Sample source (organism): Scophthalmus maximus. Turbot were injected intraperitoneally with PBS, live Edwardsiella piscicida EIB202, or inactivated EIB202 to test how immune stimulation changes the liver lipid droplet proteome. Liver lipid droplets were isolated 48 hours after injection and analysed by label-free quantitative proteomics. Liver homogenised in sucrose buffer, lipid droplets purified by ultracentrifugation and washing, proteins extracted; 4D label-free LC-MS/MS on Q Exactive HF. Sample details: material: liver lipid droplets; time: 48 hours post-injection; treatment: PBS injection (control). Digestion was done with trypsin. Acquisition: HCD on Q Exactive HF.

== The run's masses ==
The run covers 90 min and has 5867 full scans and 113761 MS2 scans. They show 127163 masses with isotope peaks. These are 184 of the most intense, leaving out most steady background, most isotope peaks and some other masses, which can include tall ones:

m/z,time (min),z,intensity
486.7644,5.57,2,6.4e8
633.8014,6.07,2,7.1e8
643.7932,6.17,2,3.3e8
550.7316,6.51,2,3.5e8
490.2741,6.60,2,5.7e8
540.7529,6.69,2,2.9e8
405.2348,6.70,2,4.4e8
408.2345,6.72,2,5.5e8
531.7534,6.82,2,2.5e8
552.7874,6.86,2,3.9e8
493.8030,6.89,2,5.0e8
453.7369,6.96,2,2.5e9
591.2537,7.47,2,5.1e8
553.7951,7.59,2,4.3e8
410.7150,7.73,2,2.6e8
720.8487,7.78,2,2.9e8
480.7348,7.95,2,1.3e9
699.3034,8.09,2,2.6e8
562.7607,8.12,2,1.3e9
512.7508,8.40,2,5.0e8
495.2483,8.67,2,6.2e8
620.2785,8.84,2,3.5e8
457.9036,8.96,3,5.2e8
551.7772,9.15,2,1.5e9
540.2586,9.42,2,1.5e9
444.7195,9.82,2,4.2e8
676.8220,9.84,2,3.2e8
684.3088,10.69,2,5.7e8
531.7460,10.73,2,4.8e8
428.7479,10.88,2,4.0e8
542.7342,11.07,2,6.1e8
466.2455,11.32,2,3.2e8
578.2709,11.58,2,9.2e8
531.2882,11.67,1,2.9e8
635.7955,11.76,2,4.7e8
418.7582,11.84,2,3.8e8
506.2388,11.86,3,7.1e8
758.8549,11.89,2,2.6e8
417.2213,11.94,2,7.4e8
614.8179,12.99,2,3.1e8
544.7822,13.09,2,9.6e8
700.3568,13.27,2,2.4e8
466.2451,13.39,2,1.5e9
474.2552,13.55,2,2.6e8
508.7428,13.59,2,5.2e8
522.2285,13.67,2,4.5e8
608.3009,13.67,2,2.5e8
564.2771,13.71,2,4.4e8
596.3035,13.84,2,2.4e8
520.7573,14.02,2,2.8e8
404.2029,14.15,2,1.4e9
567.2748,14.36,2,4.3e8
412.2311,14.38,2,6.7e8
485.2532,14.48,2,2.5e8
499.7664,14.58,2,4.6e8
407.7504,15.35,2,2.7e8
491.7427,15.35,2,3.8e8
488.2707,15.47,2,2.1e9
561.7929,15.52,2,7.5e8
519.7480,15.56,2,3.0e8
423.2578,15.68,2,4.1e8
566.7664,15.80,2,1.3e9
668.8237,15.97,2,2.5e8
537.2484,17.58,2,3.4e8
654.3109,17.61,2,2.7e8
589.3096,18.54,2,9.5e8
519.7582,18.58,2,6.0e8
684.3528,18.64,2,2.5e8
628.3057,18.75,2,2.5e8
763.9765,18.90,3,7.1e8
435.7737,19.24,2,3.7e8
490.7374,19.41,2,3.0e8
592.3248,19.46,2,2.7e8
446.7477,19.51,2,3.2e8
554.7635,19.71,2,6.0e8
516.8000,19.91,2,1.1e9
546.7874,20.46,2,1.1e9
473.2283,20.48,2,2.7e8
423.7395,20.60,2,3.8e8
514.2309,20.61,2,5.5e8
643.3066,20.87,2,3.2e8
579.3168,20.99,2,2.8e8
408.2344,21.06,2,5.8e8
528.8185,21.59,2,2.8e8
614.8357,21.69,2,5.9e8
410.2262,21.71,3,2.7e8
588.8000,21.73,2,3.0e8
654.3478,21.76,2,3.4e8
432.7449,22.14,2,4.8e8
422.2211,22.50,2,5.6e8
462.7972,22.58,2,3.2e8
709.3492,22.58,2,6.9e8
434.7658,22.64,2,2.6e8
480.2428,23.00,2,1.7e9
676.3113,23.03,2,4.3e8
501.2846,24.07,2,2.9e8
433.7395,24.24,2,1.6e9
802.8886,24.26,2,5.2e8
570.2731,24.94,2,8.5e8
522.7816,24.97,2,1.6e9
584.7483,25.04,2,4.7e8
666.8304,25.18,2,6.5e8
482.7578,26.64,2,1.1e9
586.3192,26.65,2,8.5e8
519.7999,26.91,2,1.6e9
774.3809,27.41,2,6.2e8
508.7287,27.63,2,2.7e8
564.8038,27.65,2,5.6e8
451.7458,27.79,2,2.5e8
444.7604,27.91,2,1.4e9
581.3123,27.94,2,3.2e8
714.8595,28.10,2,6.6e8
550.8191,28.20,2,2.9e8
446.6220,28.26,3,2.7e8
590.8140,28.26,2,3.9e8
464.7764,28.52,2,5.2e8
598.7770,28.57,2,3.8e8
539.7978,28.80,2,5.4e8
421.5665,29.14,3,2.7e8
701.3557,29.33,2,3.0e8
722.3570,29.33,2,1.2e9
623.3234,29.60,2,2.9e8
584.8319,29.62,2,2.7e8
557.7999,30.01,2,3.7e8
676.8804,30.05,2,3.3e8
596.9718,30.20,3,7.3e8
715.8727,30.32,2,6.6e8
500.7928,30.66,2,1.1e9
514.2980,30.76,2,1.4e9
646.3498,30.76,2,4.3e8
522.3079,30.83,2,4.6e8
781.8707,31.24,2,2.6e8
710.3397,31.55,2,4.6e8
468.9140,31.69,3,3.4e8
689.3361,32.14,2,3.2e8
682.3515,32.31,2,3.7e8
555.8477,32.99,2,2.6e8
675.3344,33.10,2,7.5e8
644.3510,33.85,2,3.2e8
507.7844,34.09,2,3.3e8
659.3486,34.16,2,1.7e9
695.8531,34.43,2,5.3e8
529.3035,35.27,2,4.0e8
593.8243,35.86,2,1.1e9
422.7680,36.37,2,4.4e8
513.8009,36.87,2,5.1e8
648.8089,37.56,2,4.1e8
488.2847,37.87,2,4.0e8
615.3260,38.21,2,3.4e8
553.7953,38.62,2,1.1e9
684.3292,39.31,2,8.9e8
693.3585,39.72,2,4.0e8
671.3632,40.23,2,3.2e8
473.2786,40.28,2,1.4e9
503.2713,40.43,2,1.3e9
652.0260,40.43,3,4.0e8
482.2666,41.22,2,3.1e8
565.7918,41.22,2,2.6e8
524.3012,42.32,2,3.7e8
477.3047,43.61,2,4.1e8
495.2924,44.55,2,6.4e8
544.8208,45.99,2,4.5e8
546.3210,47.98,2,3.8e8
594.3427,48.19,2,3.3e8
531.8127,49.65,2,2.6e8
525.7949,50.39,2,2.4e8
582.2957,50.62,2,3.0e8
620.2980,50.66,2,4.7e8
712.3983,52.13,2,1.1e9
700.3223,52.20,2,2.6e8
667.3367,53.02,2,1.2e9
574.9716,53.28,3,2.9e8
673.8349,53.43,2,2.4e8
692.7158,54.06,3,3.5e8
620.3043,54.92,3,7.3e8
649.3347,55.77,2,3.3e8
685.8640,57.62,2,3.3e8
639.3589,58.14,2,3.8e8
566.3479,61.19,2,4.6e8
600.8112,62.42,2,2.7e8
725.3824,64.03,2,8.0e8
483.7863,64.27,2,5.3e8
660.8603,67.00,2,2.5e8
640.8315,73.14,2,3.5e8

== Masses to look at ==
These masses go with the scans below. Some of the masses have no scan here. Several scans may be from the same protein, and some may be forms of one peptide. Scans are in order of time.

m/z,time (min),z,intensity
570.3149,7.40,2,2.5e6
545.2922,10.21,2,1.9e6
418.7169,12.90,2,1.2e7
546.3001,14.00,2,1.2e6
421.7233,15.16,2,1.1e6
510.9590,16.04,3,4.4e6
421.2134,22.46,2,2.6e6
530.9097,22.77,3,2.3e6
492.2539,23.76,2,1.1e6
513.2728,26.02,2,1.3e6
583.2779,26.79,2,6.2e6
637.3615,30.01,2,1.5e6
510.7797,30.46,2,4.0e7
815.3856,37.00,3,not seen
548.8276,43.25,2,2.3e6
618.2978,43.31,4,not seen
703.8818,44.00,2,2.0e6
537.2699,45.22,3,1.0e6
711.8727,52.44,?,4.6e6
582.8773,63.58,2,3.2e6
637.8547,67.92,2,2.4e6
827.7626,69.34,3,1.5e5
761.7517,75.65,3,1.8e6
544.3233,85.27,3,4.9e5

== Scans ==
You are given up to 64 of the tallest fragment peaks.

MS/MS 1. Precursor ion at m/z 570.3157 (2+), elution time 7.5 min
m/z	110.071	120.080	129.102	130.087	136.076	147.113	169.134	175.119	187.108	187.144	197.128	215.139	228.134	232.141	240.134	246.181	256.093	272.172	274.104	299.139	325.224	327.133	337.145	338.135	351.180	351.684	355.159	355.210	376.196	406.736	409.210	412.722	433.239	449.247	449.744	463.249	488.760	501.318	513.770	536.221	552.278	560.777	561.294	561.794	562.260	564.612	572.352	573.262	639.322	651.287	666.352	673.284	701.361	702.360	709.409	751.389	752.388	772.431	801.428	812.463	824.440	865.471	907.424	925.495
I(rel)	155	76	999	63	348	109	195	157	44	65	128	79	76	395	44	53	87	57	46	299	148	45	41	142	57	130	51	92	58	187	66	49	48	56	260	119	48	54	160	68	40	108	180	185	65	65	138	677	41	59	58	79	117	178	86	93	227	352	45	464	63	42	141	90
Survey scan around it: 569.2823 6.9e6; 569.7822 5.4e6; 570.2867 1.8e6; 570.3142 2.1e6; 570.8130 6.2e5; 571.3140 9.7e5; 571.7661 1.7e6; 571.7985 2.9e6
Ranked matches:
* LTTDHAVINR (fairly confident, 90%)
From: Dihydroorotate dehydrogenase (quinone), mitochondrial (dhodh, A0A8D3EFU8)
What each peak is: Imm-H 110.071 | y1+ 175.119 | a2+ 187.144 | b2-H2O+ 197.128 | b2+ 215.139 | y6++ 355.210 | y7++ 412.722 | y8++ 463.249 | y4+ 501.318 | y9++ 513.770 | precursor-NH3++ 561.794 | y5+ 572.352 | b6+ 639.322 | y6+ 709.409 | y7+ 824.440 | y8+ 925.495

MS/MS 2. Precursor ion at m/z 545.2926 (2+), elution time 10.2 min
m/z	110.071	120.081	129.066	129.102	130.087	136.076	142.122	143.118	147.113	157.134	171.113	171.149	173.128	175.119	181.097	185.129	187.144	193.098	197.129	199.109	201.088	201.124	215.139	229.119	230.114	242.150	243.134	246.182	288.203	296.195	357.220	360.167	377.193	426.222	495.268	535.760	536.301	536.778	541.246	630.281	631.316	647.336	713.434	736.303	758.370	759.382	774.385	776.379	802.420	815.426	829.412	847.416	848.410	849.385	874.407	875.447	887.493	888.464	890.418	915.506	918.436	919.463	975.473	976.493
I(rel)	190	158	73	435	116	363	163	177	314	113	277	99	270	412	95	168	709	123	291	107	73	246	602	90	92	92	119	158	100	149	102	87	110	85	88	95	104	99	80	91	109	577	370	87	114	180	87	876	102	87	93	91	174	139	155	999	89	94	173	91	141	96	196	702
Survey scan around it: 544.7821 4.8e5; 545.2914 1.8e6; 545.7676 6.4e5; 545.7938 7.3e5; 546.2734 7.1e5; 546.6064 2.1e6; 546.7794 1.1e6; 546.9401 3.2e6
Ranked matches:
* ITVEGQTDVK (confident, 99%)
From: a variant or close relative of Vitellogenin domain-containing protein (F2P81_024278, A0A6A4RUD7)
What each peak is: y1-H2O+ 129.102 | y1-NH3+ 130.087 | y1+ 147.113 | int. TV-CO 173.128 | a2+ 187.144 | b2-H2O+ 197.129 | int. TV 201.124 | b2+ 215.139 | int. VE 229.119 | int. QT 230.114 | y2+ 246.182 | b3-H2O+ 296.195 | precursor-NH3++ 536.778 | y6+ 647.336 | y7-H2O+ 758.370 | y7+ 776.379 | y8+ 875.447 | y9+ 976.493

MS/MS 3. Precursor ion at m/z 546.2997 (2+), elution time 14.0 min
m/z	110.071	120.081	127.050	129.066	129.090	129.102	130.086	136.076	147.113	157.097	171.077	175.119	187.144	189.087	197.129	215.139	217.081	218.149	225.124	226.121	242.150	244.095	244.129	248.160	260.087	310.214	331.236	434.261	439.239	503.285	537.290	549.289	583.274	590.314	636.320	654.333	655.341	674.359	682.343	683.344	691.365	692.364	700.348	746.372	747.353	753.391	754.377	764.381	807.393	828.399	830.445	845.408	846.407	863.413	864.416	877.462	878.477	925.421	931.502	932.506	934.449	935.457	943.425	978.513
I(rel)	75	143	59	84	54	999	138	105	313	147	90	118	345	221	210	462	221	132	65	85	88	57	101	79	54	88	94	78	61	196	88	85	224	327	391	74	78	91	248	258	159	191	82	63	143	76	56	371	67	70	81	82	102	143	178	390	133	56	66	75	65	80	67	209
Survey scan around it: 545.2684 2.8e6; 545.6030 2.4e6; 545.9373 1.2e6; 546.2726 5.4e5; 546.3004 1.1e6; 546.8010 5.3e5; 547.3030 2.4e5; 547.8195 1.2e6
Ranked matches:
* LTIQSDSVTK (confident, 99%)
From: Vitellogenin domain-containing protein (F2P81_024278, A0A6A4RUD7)
What each peak is: y1-H2O+ 129.102 | y1-NH3+ 130.086 | y1+ 147.113 | a2+ 187.144 | b2-H2O+ 197.129 | b2+ 215.139 | y2+ 248.160 | b3-H2O+ 310.214 | y4+ 434.261 | y8++ 439.239 | precursor-H2O++ 537.290 | y5+ 549.289 | y6+ 636.320 | y7-H2O+ 746.372 | y7-NH3+ 747.353 | y7+ 764.381 | y8+ 877.462 | y9+ 978.513

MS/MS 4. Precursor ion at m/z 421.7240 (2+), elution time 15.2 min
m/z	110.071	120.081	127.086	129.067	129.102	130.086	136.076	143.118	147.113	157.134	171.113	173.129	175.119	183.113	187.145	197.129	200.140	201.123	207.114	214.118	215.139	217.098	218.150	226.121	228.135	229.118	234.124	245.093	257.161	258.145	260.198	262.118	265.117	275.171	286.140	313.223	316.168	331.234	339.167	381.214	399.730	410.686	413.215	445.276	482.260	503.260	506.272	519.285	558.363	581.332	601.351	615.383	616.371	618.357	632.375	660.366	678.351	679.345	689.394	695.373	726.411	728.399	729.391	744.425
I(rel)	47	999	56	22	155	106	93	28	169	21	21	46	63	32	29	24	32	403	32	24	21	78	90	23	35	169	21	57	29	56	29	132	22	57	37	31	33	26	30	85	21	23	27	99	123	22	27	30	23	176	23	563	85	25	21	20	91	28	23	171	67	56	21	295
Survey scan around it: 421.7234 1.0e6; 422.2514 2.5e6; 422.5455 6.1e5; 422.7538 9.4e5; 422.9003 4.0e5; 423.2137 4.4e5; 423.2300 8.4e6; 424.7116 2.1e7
Ranked matches:
* FNVTYAK (confident, 99%)
From: Vitellogenin domain-containing protein (F2P81_024278, A0A6A4RUD7)
What each peak is: Imm-F 120.081 | y1-H2O+ 129.102 | y1-NH3+ 130.086 | Imm-Y 136.076 | y1+ 147.113 | y2-H2O+ 200.140 | y2-NH3+ 201.123 | int. NV 214.118 | y2+ 218.150 | a2+ 234.124 | b2-NH3+ 245.093 | b2+ 262.118 | int. TY 265.117 | y3+ 381.214 | precursor-NH3++ 413.215 | y4+ 482.260 | y5+ 581.332 | y6-NH3+ 678.351 | y6+ 695.373
Probable co-eluting peptide: VEGLGLQK, 2+, precursor 422.25. Ions: b2+ 229.118 | y2+ 275.171 | b3+ 286.140 | y4+ 445.276 | y5+ 558.363 | y6+ 615.383 | y7+ 744.425

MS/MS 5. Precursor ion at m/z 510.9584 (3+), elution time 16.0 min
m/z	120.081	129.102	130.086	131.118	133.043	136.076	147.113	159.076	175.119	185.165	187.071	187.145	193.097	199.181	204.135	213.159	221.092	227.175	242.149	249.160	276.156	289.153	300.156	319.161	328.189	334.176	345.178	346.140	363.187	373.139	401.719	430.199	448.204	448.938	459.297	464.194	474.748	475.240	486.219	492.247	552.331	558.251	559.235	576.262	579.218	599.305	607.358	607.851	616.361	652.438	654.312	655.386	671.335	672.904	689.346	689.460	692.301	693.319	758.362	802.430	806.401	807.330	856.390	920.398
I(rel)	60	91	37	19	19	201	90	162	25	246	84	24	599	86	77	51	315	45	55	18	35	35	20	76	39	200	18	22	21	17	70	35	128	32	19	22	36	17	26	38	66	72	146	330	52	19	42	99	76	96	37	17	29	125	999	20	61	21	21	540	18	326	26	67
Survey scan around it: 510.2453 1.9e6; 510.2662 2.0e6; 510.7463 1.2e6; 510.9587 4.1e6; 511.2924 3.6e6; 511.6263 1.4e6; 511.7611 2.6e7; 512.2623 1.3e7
Ranked matches:
* DALQGEHKPPVLVK (fairly confident, 90%)
From: Dihydroorotate dehydrogenase (quinone), mitochondrial (dhodh, A0A8D3EFU8)
What each peak is: y1-H2O+ 129.102 | y1-NH3+ 130.086 | y1+ 147.113 | a2+ 159.076 | b2+ 187.071 | b3+ 300.156 | y12+++ 448.938 | y8++ 459.297 | y10++ 552.331 | y11-H2O++ 607.358 | y11-NH3++ 607.851 | y11++ 616.361 | y6+ 652.438 | y12++ 672.904
Probable co-eluting peptide: GYILQEDGK, 2+, precursor 511.76. Ions: y2+ 204.135 | b2+ 221.092 | y3+ 319.161 | b3+ 334.176 | y4+ 448.204 | y5+ 576.262 | y6+ 689.346 | y7+ 802.430

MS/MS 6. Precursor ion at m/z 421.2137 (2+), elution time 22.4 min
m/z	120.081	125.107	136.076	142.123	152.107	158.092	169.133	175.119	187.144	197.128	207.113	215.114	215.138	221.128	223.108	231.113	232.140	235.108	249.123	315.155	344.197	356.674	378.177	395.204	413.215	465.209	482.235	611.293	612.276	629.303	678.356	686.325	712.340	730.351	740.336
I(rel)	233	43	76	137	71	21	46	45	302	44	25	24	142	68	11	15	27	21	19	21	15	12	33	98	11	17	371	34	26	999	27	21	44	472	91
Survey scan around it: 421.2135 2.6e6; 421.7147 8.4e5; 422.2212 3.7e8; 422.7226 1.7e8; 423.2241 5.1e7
Ranked matches:
* YGDAFLR (fairly confident, 90%)
From: U6 snRNA-associated Sm-like protein LSm6 (F2P81_010139, A0A6A4SX09)
What each peak is: Imm-F 120.081 | Imm-Y 136.076 | y1-NH3+ 158.092 | y1+ 175.119 | y6+ 678.356

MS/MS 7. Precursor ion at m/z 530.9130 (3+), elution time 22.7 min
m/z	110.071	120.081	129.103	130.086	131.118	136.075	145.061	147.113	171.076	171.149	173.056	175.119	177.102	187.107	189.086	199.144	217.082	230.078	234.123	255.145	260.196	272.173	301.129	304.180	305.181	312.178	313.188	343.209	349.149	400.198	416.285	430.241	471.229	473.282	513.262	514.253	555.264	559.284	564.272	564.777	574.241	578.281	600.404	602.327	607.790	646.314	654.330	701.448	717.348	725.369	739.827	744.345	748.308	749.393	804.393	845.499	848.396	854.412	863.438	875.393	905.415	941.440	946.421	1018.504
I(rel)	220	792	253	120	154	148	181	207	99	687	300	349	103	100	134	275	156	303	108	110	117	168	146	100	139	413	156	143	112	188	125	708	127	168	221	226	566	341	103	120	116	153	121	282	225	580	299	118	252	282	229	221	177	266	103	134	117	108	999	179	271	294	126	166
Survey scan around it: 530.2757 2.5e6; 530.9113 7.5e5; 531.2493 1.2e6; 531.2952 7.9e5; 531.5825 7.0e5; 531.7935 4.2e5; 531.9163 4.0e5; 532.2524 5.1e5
Ranked matches:
* DGGFSSVSEAVGADHR (fairly confident, 90%)
From: Dihydroorotate dehydrogenase (quinone), mitochondrial (dhodh, A0A8D3EFU8)
What each peak is: Imm-H 110.071 | Imm-F 120.081 | a2+ 145.061 | b2+ 173.056 | y1+ 175.119 | b3+ 230.078 | y2+ 312.178 | int. GGFS 349.149 | y9++ 471.229 | y5+ 555.264 | y11++ 564.272 | y11++ isotope 564.777 | y12++ 607.790 | y6+ 654.330 | y7+ 725.369 | y8+ 854.412 | y9+ 941.440
Probable co-eluting peptide: VVNFEVQAR, 2+, precursor 531.29. Ions: b2+ 199.144 | b3+ 313.188 | y4+ 473.282 | y5+ 602.327 | y6+ 749.393 | y7+ 863.438

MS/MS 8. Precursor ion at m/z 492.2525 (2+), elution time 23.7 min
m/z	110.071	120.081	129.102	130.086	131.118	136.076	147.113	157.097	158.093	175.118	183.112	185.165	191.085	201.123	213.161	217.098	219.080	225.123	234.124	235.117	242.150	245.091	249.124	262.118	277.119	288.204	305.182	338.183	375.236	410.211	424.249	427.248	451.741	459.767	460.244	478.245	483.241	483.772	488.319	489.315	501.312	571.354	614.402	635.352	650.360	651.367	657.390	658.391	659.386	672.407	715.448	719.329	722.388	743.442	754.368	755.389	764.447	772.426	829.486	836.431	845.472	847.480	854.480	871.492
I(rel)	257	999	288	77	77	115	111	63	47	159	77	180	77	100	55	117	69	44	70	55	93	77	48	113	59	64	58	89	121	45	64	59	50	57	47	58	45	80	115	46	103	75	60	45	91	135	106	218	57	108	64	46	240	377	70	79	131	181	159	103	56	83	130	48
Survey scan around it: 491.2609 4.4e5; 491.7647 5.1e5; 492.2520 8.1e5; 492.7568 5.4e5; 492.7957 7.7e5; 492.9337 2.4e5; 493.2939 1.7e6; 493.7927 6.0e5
Ranked matches:
* FNSM(+15.99)LSLR (confident, 99%)
From: Vitellogenin domain-containing protein (F2P81_024278, A0A6A4RUD7)
What each peak is: Imm-F 120.081 | y1-NH3+ 158.093 | y1+ 175.118 | a2+ 234.124 | b2-NH3+ 245.091 | b2+ 262.118 | y2+ 288.204 | y3+ 375.236 | y7-NH3++ 410.211 | precursor-H2O++ 483.241 | y4+ 488.319 | y5-CH4SO+ 571.354 | y5+ 635.352 | y6-CH4SO+ 658.391 | y6+ 722.388 | y7-CH4SO+ 772.426 | y7+ 836.431

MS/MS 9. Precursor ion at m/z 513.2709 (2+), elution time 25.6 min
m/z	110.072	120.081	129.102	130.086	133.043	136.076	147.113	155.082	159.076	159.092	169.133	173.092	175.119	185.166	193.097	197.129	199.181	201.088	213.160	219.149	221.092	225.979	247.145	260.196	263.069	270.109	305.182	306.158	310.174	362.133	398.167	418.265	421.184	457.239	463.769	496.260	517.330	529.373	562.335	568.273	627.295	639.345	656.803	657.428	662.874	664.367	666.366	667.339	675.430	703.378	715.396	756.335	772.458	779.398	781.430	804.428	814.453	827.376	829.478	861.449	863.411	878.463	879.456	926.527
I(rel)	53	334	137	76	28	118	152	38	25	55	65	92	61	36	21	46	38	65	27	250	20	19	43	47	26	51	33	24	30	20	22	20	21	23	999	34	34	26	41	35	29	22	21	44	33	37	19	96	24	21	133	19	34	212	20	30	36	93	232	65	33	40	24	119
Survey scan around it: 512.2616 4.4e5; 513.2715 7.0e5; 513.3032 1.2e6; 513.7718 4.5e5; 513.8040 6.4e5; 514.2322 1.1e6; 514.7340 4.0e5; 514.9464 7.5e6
Ranked matches:
* FVDM(+15.99)VLSAK (confident, 99%)
From: Vitellogenin domain-containing protein (F2P81_024278, A0A6A4RUD7)
What each peak is: Imm-F 120.081 | y1-H2O+ 129.102 | y1-NH3+ 130.086 | y1+ 147.113 | a2+ 219.149 | b2+ 247.145 | y3+ 305.182 | y4+ 418.265 | y5+ 517.330 | y6+ 664.367 | y7-CH4SO+ 715.396 | y7+ 779.398 | y8+ 878.463

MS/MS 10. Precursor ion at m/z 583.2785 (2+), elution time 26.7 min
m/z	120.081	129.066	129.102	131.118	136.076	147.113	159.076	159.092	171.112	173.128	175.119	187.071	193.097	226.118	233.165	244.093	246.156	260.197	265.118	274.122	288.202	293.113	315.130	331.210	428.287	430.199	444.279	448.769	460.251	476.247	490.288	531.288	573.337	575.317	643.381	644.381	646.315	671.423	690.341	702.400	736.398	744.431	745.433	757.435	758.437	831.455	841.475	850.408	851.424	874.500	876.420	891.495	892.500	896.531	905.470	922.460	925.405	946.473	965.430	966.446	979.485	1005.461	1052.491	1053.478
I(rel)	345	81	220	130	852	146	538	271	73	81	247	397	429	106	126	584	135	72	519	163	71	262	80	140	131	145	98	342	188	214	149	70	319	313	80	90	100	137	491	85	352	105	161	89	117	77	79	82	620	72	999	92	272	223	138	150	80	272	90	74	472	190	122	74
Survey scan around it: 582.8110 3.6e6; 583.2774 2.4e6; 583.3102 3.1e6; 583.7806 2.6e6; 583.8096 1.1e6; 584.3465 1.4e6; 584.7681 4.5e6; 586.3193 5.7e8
Ranked matches:
* DAGADYLEGVR (confident, 99%)
From: Dihydroorotate dehydrogenase (quinone), mitochondrial (dhodh, A0A8D3EFU8)
What each peak is: Imm-Y 136.076 | a2+ 159.076 | y1+ 175.119 | b2+ 187.071 | b3+ 244.093 | b4+ 315.130 | y3+ 331.210 | y4+ 460.251 | y5+ 573.337 | y6+ 736.398 | y7+ 851.424 | y8+ 922.460 | y9+ 979.485

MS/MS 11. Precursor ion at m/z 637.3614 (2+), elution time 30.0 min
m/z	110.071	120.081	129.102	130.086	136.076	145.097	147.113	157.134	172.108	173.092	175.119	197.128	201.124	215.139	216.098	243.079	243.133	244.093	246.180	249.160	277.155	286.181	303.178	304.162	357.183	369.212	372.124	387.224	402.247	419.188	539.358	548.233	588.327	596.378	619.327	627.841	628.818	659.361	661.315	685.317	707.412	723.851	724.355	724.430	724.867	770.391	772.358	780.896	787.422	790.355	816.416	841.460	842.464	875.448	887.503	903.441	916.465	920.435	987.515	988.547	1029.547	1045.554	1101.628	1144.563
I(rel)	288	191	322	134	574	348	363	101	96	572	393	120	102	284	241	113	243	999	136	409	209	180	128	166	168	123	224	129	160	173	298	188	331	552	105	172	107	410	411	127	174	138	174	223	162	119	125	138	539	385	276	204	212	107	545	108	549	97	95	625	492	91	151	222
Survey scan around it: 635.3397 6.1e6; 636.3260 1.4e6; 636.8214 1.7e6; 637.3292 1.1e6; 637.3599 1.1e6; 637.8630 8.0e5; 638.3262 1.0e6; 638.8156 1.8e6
Ranked matches:
* TALTYQGPPVVK (confident, 99%)
From: Dihydroorotate dehydrogenase (quinone), mitochondrial (dhodh, A0A8D3EFU8)
What each peak is: y1-H2O+ 129.102 | y1-NH3+ 130.086 | Imm-Y 136.076 | a2+ 145.097 | y1+ 147.113 | b2+ 173.092 | y2+ 246.180 | b3+ 286.181 | b4-H2O+ 369.212 | b4+ 387.224 | y5+ 539.358 | y6+ 596.378 | b6-NH3+ 661.315 | y7-NH3+ 707.412 | y7+ 724.430 | y8+ 887.503 | y9+ 988.547 | y10+ 1101.628

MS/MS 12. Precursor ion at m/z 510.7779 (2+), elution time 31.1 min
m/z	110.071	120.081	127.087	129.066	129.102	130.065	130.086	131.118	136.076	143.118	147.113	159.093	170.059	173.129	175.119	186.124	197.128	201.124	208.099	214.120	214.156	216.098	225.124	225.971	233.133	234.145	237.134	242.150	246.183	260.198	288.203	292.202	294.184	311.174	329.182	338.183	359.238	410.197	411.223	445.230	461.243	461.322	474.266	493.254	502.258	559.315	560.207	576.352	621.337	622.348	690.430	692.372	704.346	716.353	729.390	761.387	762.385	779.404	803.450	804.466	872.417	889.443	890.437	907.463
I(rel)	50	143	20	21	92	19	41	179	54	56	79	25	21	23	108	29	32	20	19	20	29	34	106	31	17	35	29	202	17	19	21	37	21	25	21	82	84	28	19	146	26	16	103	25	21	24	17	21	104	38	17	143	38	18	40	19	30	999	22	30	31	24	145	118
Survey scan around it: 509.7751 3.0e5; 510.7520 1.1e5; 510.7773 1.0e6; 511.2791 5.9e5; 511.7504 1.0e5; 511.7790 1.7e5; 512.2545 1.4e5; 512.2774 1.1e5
Ranked matches:
* IQSAFDALR (confident, 99%)
From: Vitellogenin domain-containing protein (F2P81_024278, A0A6A4RUD7)
What each peak is: Imm-F 120.081 | y1+ 175.119 | a2+ 214.156 | int. QS 216.098 | b2-NH3+ 225.124 | b2+ 242.150 | y2+ 288.203 | y5++ 311.174 | b3+ 329.182 | y3+ 359.238 | y8-H2O++ 445.230 | y4+ 474.266 | y5+ 621.337 | y6+ 692.372 | y7-H2O+ 761.387 | y7-NH3+ 762.385 | y7+ 779.404 | y8-NH3+ 890.437 | y8+ 907.463

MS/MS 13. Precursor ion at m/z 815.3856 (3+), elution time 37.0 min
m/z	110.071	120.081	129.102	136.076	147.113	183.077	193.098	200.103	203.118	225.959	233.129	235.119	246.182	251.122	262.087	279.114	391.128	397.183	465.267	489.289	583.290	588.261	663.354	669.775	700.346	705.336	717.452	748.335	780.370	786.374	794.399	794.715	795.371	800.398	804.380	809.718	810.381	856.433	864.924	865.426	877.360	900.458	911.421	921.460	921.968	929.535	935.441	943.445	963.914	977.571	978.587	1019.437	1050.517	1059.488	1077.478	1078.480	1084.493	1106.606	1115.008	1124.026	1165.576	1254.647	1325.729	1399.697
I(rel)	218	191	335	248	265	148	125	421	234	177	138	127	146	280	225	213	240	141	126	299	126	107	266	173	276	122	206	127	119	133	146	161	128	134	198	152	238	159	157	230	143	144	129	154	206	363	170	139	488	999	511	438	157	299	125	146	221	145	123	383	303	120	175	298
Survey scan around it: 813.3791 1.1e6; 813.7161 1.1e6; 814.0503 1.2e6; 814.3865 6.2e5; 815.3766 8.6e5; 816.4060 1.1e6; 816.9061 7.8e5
Ranked matches:
* NSYM(+15.99)HDITVNM(+15.99)EPYTASVIVK (fairly confident, 90%)
From: Vitellogenin domain-containing protein (F2P81_024278, A0A6A4RUD7)
What each peak is: Imm-H 110.071 | y1-H2O+ 129.102 | Imm-Y 136.076 | y1+ 147.113 | y2+ 246.182 | int. NM(+15.99)E 391.128 | y9++ 489.289 | b11++ 669.775 | y7+ 717.452 | precursor-NH3+++ 809.718 | b7+ 877.360 | y9+ 977.571 | b9+ 1077.478 | b9+ isotope 1078.480 | y10+ 1106.606 | y20++ 1165.576

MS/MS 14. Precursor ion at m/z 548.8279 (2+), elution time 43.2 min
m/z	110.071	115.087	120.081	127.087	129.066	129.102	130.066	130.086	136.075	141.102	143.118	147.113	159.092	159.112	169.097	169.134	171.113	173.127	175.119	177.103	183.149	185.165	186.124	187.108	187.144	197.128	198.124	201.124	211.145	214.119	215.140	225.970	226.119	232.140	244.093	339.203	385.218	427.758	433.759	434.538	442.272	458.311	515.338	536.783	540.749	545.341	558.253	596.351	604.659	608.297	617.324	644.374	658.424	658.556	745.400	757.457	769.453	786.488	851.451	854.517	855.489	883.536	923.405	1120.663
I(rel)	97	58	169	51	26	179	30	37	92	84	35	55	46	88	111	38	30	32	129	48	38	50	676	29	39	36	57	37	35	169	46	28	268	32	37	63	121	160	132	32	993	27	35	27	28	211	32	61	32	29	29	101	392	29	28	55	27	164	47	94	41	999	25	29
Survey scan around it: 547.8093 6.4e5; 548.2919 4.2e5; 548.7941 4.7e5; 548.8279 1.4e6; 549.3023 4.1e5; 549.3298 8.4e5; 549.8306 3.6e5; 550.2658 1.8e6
Ranked matches:
* NVPQLSLIGR (confident, 99%)
From: a variant or close relative of Vitellogenin domain-containing protein (F2P81_024278, A0A6A4RUD7)
What each peak is: int. IG-CO 143.118 | int. VP-CO 169.134 | int. IG 171.113 | int. LS-CO 173.127 | y1+ 175.119 | a2+ 186.124 | int. VP 197.128 | int. PQ-CO 198.124 | int. LS 201.124 | b2+ 214.119 | int. PQ 226.119 | y2+ 232.140 | int. PQL 339.203 | y8-NH3++ 433.759 | y8++ 442.272 | y4+ 458.311 | y5+ 545.341 | y6+ 658.424 | y7-NH3+ 769.453 | y7+ 786.488 | y8+ 883.536

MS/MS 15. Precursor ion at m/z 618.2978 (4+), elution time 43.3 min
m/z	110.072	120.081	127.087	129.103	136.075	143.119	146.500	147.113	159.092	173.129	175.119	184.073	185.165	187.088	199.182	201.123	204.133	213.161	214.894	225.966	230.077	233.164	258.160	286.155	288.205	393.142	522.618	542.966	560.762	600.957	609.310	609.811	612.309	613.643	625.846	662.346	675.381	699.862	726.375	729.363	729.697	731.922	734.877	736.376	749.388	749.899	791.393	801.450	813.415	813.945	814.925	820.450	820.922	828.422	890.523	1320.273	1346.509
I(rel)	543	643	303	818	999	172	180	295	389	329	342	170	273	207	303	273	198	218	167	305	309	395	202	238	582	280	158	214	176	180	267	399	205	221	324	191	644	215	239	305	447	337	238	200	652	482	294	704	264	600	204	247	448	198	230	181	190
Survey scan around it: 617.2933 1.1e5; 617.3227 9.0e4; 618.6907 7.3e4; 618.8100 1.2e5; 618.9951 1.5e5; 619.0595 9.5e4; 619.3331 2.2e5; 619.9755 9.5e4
Ranked matches: unidentified

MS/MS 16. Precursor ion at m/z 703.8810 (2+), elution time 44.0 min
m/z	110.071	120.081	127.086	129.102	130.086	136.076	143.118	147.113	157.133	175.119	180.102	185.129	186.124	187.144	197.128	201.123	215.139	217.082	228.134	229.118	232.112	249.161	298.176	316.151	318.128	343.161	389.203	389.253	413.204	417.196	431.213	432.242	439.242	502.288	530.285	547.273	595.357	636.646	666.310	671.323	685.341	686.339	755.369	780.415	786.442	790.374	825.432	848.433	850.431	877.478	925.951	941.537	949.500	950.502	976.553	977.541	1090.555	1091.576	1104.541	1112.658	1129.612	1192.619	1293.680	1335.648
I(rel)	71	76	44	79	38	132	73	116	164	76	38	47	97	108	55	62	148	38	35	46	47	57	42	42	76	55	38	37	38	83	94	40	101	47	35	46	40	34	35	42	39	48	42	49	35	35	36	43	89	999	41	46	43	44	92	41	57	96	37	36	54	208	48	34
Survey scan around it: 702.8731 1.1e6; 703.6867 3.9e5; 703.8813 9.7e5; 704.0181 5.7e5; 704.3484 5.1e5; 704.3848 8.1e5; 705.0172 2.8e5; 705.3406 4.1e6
Ranked matches:
* ITTDVPYVETLR (confident, 99%)
From: Vitellogenin domain-containing protein (F2P81_024278, A0A6A4RUD7)
What each peak is: Imm-Y 136.076 | y1+ 175.119 | a2+ 187.144 | b2-H2O+ 197.128 | int. VE-CO 201.123 | b2+ 215.139 | int. TD 217.082 | int. VE 229.118 | b3-H2O+ 298.176 | int. TDV 316.151 | int. TTD 318.128 | y3+ 389.253 | b4-H2O+ 413.204 | int. TTDV 417.196 | b4+ 431.213 | y7++ 439.242 | a5+ 502.288 | b5+ 530.285 | y6+ 780.415 | y7+ 877.478 | y8+ 976.553 | y9+ 1091.576 | y10+ 1192.619 | y11+ 1293.680

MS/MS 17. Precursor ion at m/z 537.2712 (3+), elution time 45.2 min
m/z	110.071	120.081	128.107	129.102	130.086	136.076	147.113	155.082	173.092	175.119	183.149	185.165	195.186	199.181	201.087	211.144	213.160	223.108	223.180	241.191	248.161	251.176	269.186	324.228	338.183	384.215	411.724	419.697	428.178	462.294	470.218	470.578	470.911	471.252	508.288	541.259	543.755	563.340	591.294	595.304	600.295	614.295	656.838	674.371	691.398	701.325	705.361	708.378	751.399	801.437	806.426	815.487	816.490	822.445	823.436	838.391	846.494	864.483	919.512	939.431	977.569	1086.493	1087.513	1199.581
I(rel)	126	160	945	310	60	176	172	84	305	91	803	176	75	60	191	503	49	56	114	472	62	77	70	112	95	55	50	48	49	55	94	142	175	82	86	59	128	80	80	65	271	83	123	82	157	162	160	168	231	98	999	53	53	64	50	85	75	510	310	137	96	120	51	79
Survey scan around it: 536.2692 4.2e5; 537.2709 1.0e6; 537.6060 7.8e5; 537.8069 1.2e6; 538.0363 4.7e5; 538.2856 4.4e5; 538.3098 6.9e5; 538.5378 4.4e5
Ranked matches:
* AEPILFTHSFEYR (confident, 99%)
From: Vitellogenin domain-containing protein (F2P81_024278, A0A6A4RUD7)
What each peak is: Imm-H 110.071 | Imm-F 120.081 | Imm-Y 136.076 | a2+ 173.092 | y1+ 175.119 | b2+ 201.087 | int. PIL 324.228 | y2+ 338.183 | y6++ 419.697 | y7++ 470.218 | y11+++ 470.578 | y11+++ isotope 470.911 | y8++ 543.755 | y9-H2O++ 591.294 | y9++ 600.295 | y4+ 614.295 | y10++ 656.838 | y5+ 701.325 | y11++ 705.361 | y6+ 838.391 | y7+ 939.431 | y8+ 1086.493 | y9+ 1199.581

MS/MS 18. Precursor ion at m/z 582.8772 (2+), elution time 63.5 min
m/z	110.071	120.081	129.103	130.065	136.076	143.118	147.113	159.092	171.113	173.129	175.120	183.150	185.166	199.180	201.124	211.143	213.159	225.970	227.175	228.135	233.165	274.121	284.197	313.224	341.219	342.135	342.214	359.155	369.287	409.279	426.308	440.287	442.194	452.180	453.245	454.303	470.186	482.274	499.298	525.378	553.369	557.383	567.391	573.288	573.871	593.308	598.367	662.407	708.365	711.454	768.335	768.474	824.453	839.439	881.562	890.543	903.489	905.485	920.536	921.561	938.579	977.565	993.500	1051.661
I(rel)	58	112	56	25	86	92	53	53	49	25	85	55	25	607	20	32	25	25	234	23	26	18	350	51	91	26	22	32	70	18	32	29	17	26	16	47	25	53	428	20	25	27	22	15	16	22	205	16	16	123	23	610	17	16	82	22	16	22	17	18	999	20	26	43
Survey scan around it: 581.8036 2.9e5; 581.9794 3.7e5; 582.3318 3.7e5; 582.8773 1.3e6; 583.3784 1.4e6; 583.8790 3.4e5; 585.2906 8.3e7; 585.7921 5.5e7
Ranked matches:
* IIGLGLVPLNR (confident, 99%)
From: Dihydroorotate dehydrogenase (quinone), mitochondrial (dhodh, A0A8D3EFU8)
What each peak is: int. IG-CO 143.118 | int. IG 171.113 | y1+ 175.120 | int. PL-CO 183.150 | int. LV-CO 185.166 | a2+ 199.180 | int. PL 211.143 | int. LV 213.159 | b2+ 227.175 | int. LN 228.135 | b3+ 284.197 | int. IGLG 341.219 | a5+ 426.308 | b5+ 454.303 | y4-NH3+ 482.274 | y4+ 499.298 | b6+ 567.391 | precursor-H2O++ 573.871 | y5+ 598.367 | y6+ 711.454 | y7+ 768.474 | y8+ 881.562 | y9-NH3+ 921.561 | y9+ 938.579 | y10+ 1051.661

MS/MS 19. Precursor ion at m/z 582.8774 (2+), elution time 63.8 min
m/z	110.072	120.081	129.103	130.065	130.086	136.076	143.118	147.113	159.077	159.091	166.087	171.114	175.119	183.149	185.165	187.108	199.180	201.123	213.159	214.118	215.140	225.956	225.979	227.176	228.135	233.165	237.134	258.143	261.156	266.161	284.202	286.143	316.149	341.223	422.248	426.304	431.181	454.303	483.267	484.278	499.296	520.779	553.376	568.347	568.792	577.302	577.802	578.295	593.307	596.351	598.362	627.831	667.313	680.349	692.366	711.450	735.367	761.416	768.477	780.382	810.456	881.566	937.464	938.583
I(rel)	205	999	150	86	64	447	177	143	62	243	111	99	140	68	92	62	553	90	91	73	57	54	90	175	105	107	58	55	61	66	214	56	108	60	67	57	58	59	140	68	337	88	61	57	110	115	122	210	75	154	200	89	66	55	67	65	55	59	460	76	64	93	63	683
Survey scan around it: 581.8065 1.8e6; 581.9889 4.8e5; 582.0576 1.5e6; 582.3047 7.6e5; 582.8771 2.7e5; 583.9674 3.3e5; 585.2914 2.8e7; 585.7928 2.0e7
The same precursor as scan 18 and at about the same time. Recurring here: that scan's b5+, y1+, y4+, y5+, y6+, y7+, y8+ and y9+.
Ranked matches:
* IIGLGLVPLNR (confident, 99%)
From: Dihydroorotate dehydrogenase (quinone), mitochondrial (dhodh, A0A8D3EFU8)
What each peak is: y1+ 175.119 | a2+ 199.180 | b2+ 227.176 | int. GLG 228.135 | b3+ 284.202 | b5+ 454.303 | y4+ 499.296 | y5+ 598.362 | y6+ 711.450 | y7+ 768.477 | y8+ 881.566 | y9+ 938.583

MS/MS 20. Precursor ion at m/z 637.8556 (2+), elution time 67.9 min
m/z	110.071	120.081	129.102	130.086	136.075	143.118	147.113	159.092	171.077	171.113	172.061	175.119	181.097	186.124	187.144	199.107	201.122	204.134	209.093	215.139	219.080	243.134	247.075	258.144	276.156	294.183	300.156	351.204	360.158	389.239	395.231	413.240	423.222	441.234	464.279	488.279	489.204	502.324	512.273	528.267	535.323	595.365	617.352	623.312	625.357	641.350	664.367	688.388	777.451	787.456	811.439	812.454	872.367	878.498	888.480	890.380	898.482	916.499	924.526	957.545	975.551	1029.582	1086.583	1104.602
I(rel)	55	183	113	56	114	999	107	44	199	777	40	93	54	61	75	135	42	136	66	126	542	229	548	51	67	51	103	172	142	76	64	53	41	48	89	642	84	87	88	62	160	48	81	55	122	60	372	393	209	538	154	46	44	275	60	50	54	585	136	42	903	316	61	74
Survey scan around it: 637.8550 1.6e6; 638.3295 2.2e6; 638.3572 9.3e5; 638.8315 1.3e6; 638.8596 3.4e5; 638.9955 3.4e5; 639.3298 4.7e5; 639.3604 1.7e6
Ranked matches:
* GLEPTIEALFGK (confident, 99%)
From: a variant or close relative of Vitellogenin domain-containing protein (F2P81_024278, A0A6A4RUD7)
What each peak is: Imm-F 120.081 | y1-H2O+ 129.102 | y1-NH3+ 130.086 | a2+ 143.118 | y1+ 147.113 | b2+ 171.113 | int. PT-H2O 181.097 | y2-H2O+ 186.124 | int. TI-CO 187.144 | int. PT 199.107 | y2+ 204.134 | int. TI 215.139 | int. LE 243.134 | b3+ 300.156 | y3+ 351.204 | int. LEPT 441.234 | y9++ 488.279 | int. PTIEA 512.273 | y5+ 535.323 | int. PTIEAL 625.357 | y6+ 664.367 | y7+ 777.451 | y8+ 878.498 | y9-H2O+ 957.545 | y9+ 975.551 | y10-H2O+ 1086.583 | y10+ 1104.602
Probable co-eluting peptide: DMLEVADILEK, 2+, precursor 638.33. Ions: b2+ 247.075 | y2+ 276.156 | b3+ 360.158 | y3+ 389.239 | b4+ 489.204 | y4+ 502.324 | y5+ 617.352 | y6+ 688.388 | y7+ 787.456 | y8+ 916.499 | y9+ 1029.582

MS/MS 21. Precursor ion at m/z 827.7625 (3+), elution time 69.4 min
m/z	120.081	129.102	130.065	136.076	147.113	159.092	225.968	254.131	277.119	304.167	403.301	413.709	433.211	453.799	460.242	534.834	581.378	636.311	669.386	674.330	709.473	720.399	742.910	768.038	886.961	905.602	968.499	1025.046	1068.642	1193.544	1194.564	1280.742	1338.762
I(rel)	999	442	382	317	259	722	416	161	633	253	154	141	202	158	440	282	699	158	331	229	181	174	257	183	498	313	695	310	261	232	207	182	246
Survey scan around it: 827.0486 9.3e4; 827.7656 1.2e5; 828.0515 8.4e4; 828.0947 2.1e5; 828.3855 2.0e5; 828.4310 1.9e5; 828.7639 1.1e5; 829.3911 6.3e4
Ranked matches:
* GVFELYC(+57.02)QFGPDYPVKPPLVR (confident, 99%)
From: Putative bifunctional E2/E3 enzyme R795-like isoform 3 (SMAX5B_005837, A0A2U9BIQ7)
What each peak is: Imm-F 120.081 | a2+ 129.102 | Imm-Y 136.076 | int. FE 277.119 | b3+ 304.167 | b4+ 433.211 | y9++ 534.834 | y5+ 581.378 | y12++ 669.386 | y6+ 709.473 | y13++ 742.910 | y15++ 886.961 | y8+ 905.602 | y16++ 968.499 | y17++ 1025.046 | y11+ 1280.742

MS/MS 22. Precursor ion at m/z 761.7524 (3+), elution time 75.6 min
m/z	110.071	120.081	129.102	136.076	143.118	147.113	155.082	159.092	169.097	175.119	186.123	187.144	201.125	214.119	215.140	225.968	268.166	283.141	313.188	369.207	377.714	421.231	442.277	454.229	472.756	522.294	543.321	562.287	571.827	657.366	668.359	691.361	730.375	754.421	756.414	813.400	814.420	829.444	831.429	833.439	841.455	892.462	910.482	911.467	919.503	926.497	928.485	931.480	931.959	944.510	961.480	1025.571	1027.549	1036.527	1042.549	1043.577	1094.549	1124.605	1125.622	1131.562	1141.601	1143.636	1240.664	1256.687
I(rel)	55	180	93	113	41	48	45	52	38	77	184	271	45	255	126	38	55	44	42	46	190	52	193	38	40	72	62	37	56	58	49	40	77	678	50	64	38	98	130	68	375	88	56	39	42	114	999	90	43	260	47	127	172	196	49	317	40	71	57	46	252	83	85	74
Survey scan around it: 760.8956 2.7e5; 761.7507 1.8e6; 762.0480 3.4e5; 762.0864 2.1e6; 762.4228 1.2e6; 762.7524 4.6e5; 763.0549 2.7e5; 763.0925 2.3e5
Ranked matches:
* TLGPLADYLVVNVSSPNTPGLR (confident, 99%)
From: Dihydroorotate dehydrogenase (quinone), mitochondrial (dhodh, A0A8D3EFU8)
What each peak is: Imm-Y 136.076 | int. GP 155.082 | y1+ 175.119 | int. VN-CO 186.123 | a2+ 187.144 | int. VN 214.119 | b2+ 215.140 | int. LGP 268.166 | int. VVN 313.188 | y7++ 377.714 | y8++ 421.231 | y4+ 442.277 | y5+ 543.321 | y6+ 657.366 | b7+ 668.359 | y7+ 754.421 | b8+ 831.429 | y8+ 841.455 | y17-H2O++ 892.462 | y9-H2O+ 910.482 | y9-NH3+ 911.467 | b9-H2O+ 926.497 | y9+ 928.485 | b9+ 944.510 | b10-H2O+ 1025.571 | y10+ 1027.549 | b10+ 1043.577 | y11+ 1141.601 | y12+ 1240.664 | b12+ 1256.687

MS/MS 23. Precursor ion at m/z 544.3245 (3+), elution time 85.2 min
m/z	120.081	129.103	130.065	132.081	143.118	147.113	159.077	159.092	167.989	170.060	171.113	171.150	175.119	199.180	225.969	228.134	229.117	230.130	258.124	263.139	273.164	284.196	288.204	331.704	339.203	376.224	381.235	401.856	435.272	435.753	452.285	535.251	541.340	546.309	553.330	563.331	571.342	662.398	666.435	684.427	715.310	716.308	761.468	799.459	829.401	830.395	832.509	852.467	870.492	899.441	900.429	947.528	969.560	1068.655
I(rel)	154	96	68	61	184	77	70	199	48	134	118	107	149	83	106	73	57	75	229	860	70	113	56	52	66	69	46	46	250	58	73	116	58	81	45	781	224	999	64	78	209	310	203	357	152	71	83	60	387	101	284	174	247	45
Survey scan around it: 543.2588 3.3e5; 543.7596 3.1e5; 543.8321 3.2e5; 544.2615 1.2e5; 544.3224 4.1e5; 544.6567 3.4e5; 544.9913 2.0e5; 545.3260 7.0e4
Ranked matches:
* KVETILDAVVQFLR (confident, 99%)
From: Vitellogenin domain-containing protein (F2P81_024278, A0A6A4RUD7)
What each peak is: Imm-F 120.081 | int. AV-CO 143.118 | int. AV 171.113 | y1+ 175.119 | int. VQ 228.134 | int. VE 229.117 | y2+ 288.204 | y5++ 331.704 | b3-H2O+ 339.203 | y6++ 381.235 | y3+ 435.272 | b8++ 435.753 | y4-NH3+ 546.309 | b5-H2O+ 553.330 | y4+ 563.331 | b5+ 571.342 | y5+ 662.398 | b6+ 684.427 | y6+ 761.468 | b7+ 799.459 | y7+ 832.509 | b8-H2O+ 852.467 | b8+ 870.492 | y8+ 947.528 | b9+ 969.560

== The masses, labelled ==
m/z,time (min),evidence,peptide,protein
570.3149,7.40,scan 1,LTTDHAVINR,dhodh
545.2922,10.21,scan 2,ITVEGQTDVK,a variant or close relative of Vitellogenin domain-containing protein (A0A6A4RUD7)
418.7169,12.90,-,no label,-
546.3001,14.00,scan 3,LTIQSDSVTK,Vitellogenin domain-containing protein (A0A6A4RUD7)
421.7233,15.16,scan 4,FNVTYAK,Vitellogenin domain-containing protein (A0A6A4RUD7)
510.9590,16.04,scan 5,DALQGEHKPPVLVK,dhodh
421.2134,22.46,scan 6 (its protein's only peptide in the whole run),YGDAFLR,U6 snRNA-associated Sm-like protein LSm6 (A0A6A4SX09) (rests on one peptide)
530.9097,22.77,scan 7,DGGFSSVSEAVGADHR,dhodh
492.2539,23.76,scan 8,FNSM(+15.99)LSLR,Vitellogenin domain-containing protein (A0A6A4RUD7)
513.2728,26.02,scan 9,FVDM(+15.99)VLSAK,Vitellogenin domain-containing protein (A0A6A4RUD7)
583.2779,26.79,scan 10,DAGADYLEGVR,dhodh
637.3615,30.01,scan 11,TALTYQGPPVVK,dhodh
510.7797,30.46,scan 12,IQSAFDALR,Vitellogenin domain-containing protein (A0A6A4RUD7)
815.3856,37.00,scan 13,NSYM(+15.99)HDITVNM(+15.99)EPYTASVIVK,Vitellogenin domain-containing protein (A0A6A4RUD7)
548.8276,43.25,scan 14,NVPQLSLIGR,a variant or close relative of Vitellogenin domain-containing protein (A0A6A4RUD7)
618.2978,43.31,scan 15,no label,-
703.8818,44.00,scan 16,ITTDVPYVETLR,Vitellogenin domain-containing protein (A0A6A4RUD7)
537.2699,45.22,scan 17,AEPILFTHSFEYR,Vitellogenin domain-containing protein (A0A6A4RUD7)
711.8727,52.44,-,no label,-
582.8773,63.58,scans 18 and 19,IIGLGLVPLNR,dhodh
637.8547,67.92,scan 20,GLEPTIEALFGK,a variant or close relative of Vitellogenin domain-containing protein (A0A6A4RUD7)
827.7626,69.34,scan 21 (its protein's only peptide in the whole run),GVFELYC(+57.02)QFGPDYPVKPPLVR,Putative bifunctional E2/E3 enzyme R795-like isoform 3 (A0A2U9BIQ7) (rests on one peptide)
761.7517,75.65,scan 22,TLGPLADYLVVNVSSPNTPGLR,dhodh
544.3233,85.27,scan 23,KVETILDAVVQFLR,Vitellogenin domain-containing protein (A0A6A4RUD7)

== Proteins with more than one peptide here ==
- Scans 1, 5, 7, 10, 11, 18, 19 and 22: 7 peptides of Dihydroorotate dehydrogenase (quinone), mitochondrial (dhodh, A0A8D3EFU8). These scans cover residues 67-77, 142-151, 195-227, 247-260, 362-373 and 385-400 of its 414 residues.
- Scans 2, 3, 4, 8, 9, 12, 13, 14, 16, 17, 20 and 23: 12 peptides of Vitellogenin domain-containing protein (F2P81_024278, A0A6A4RUD7) or of its close relatives.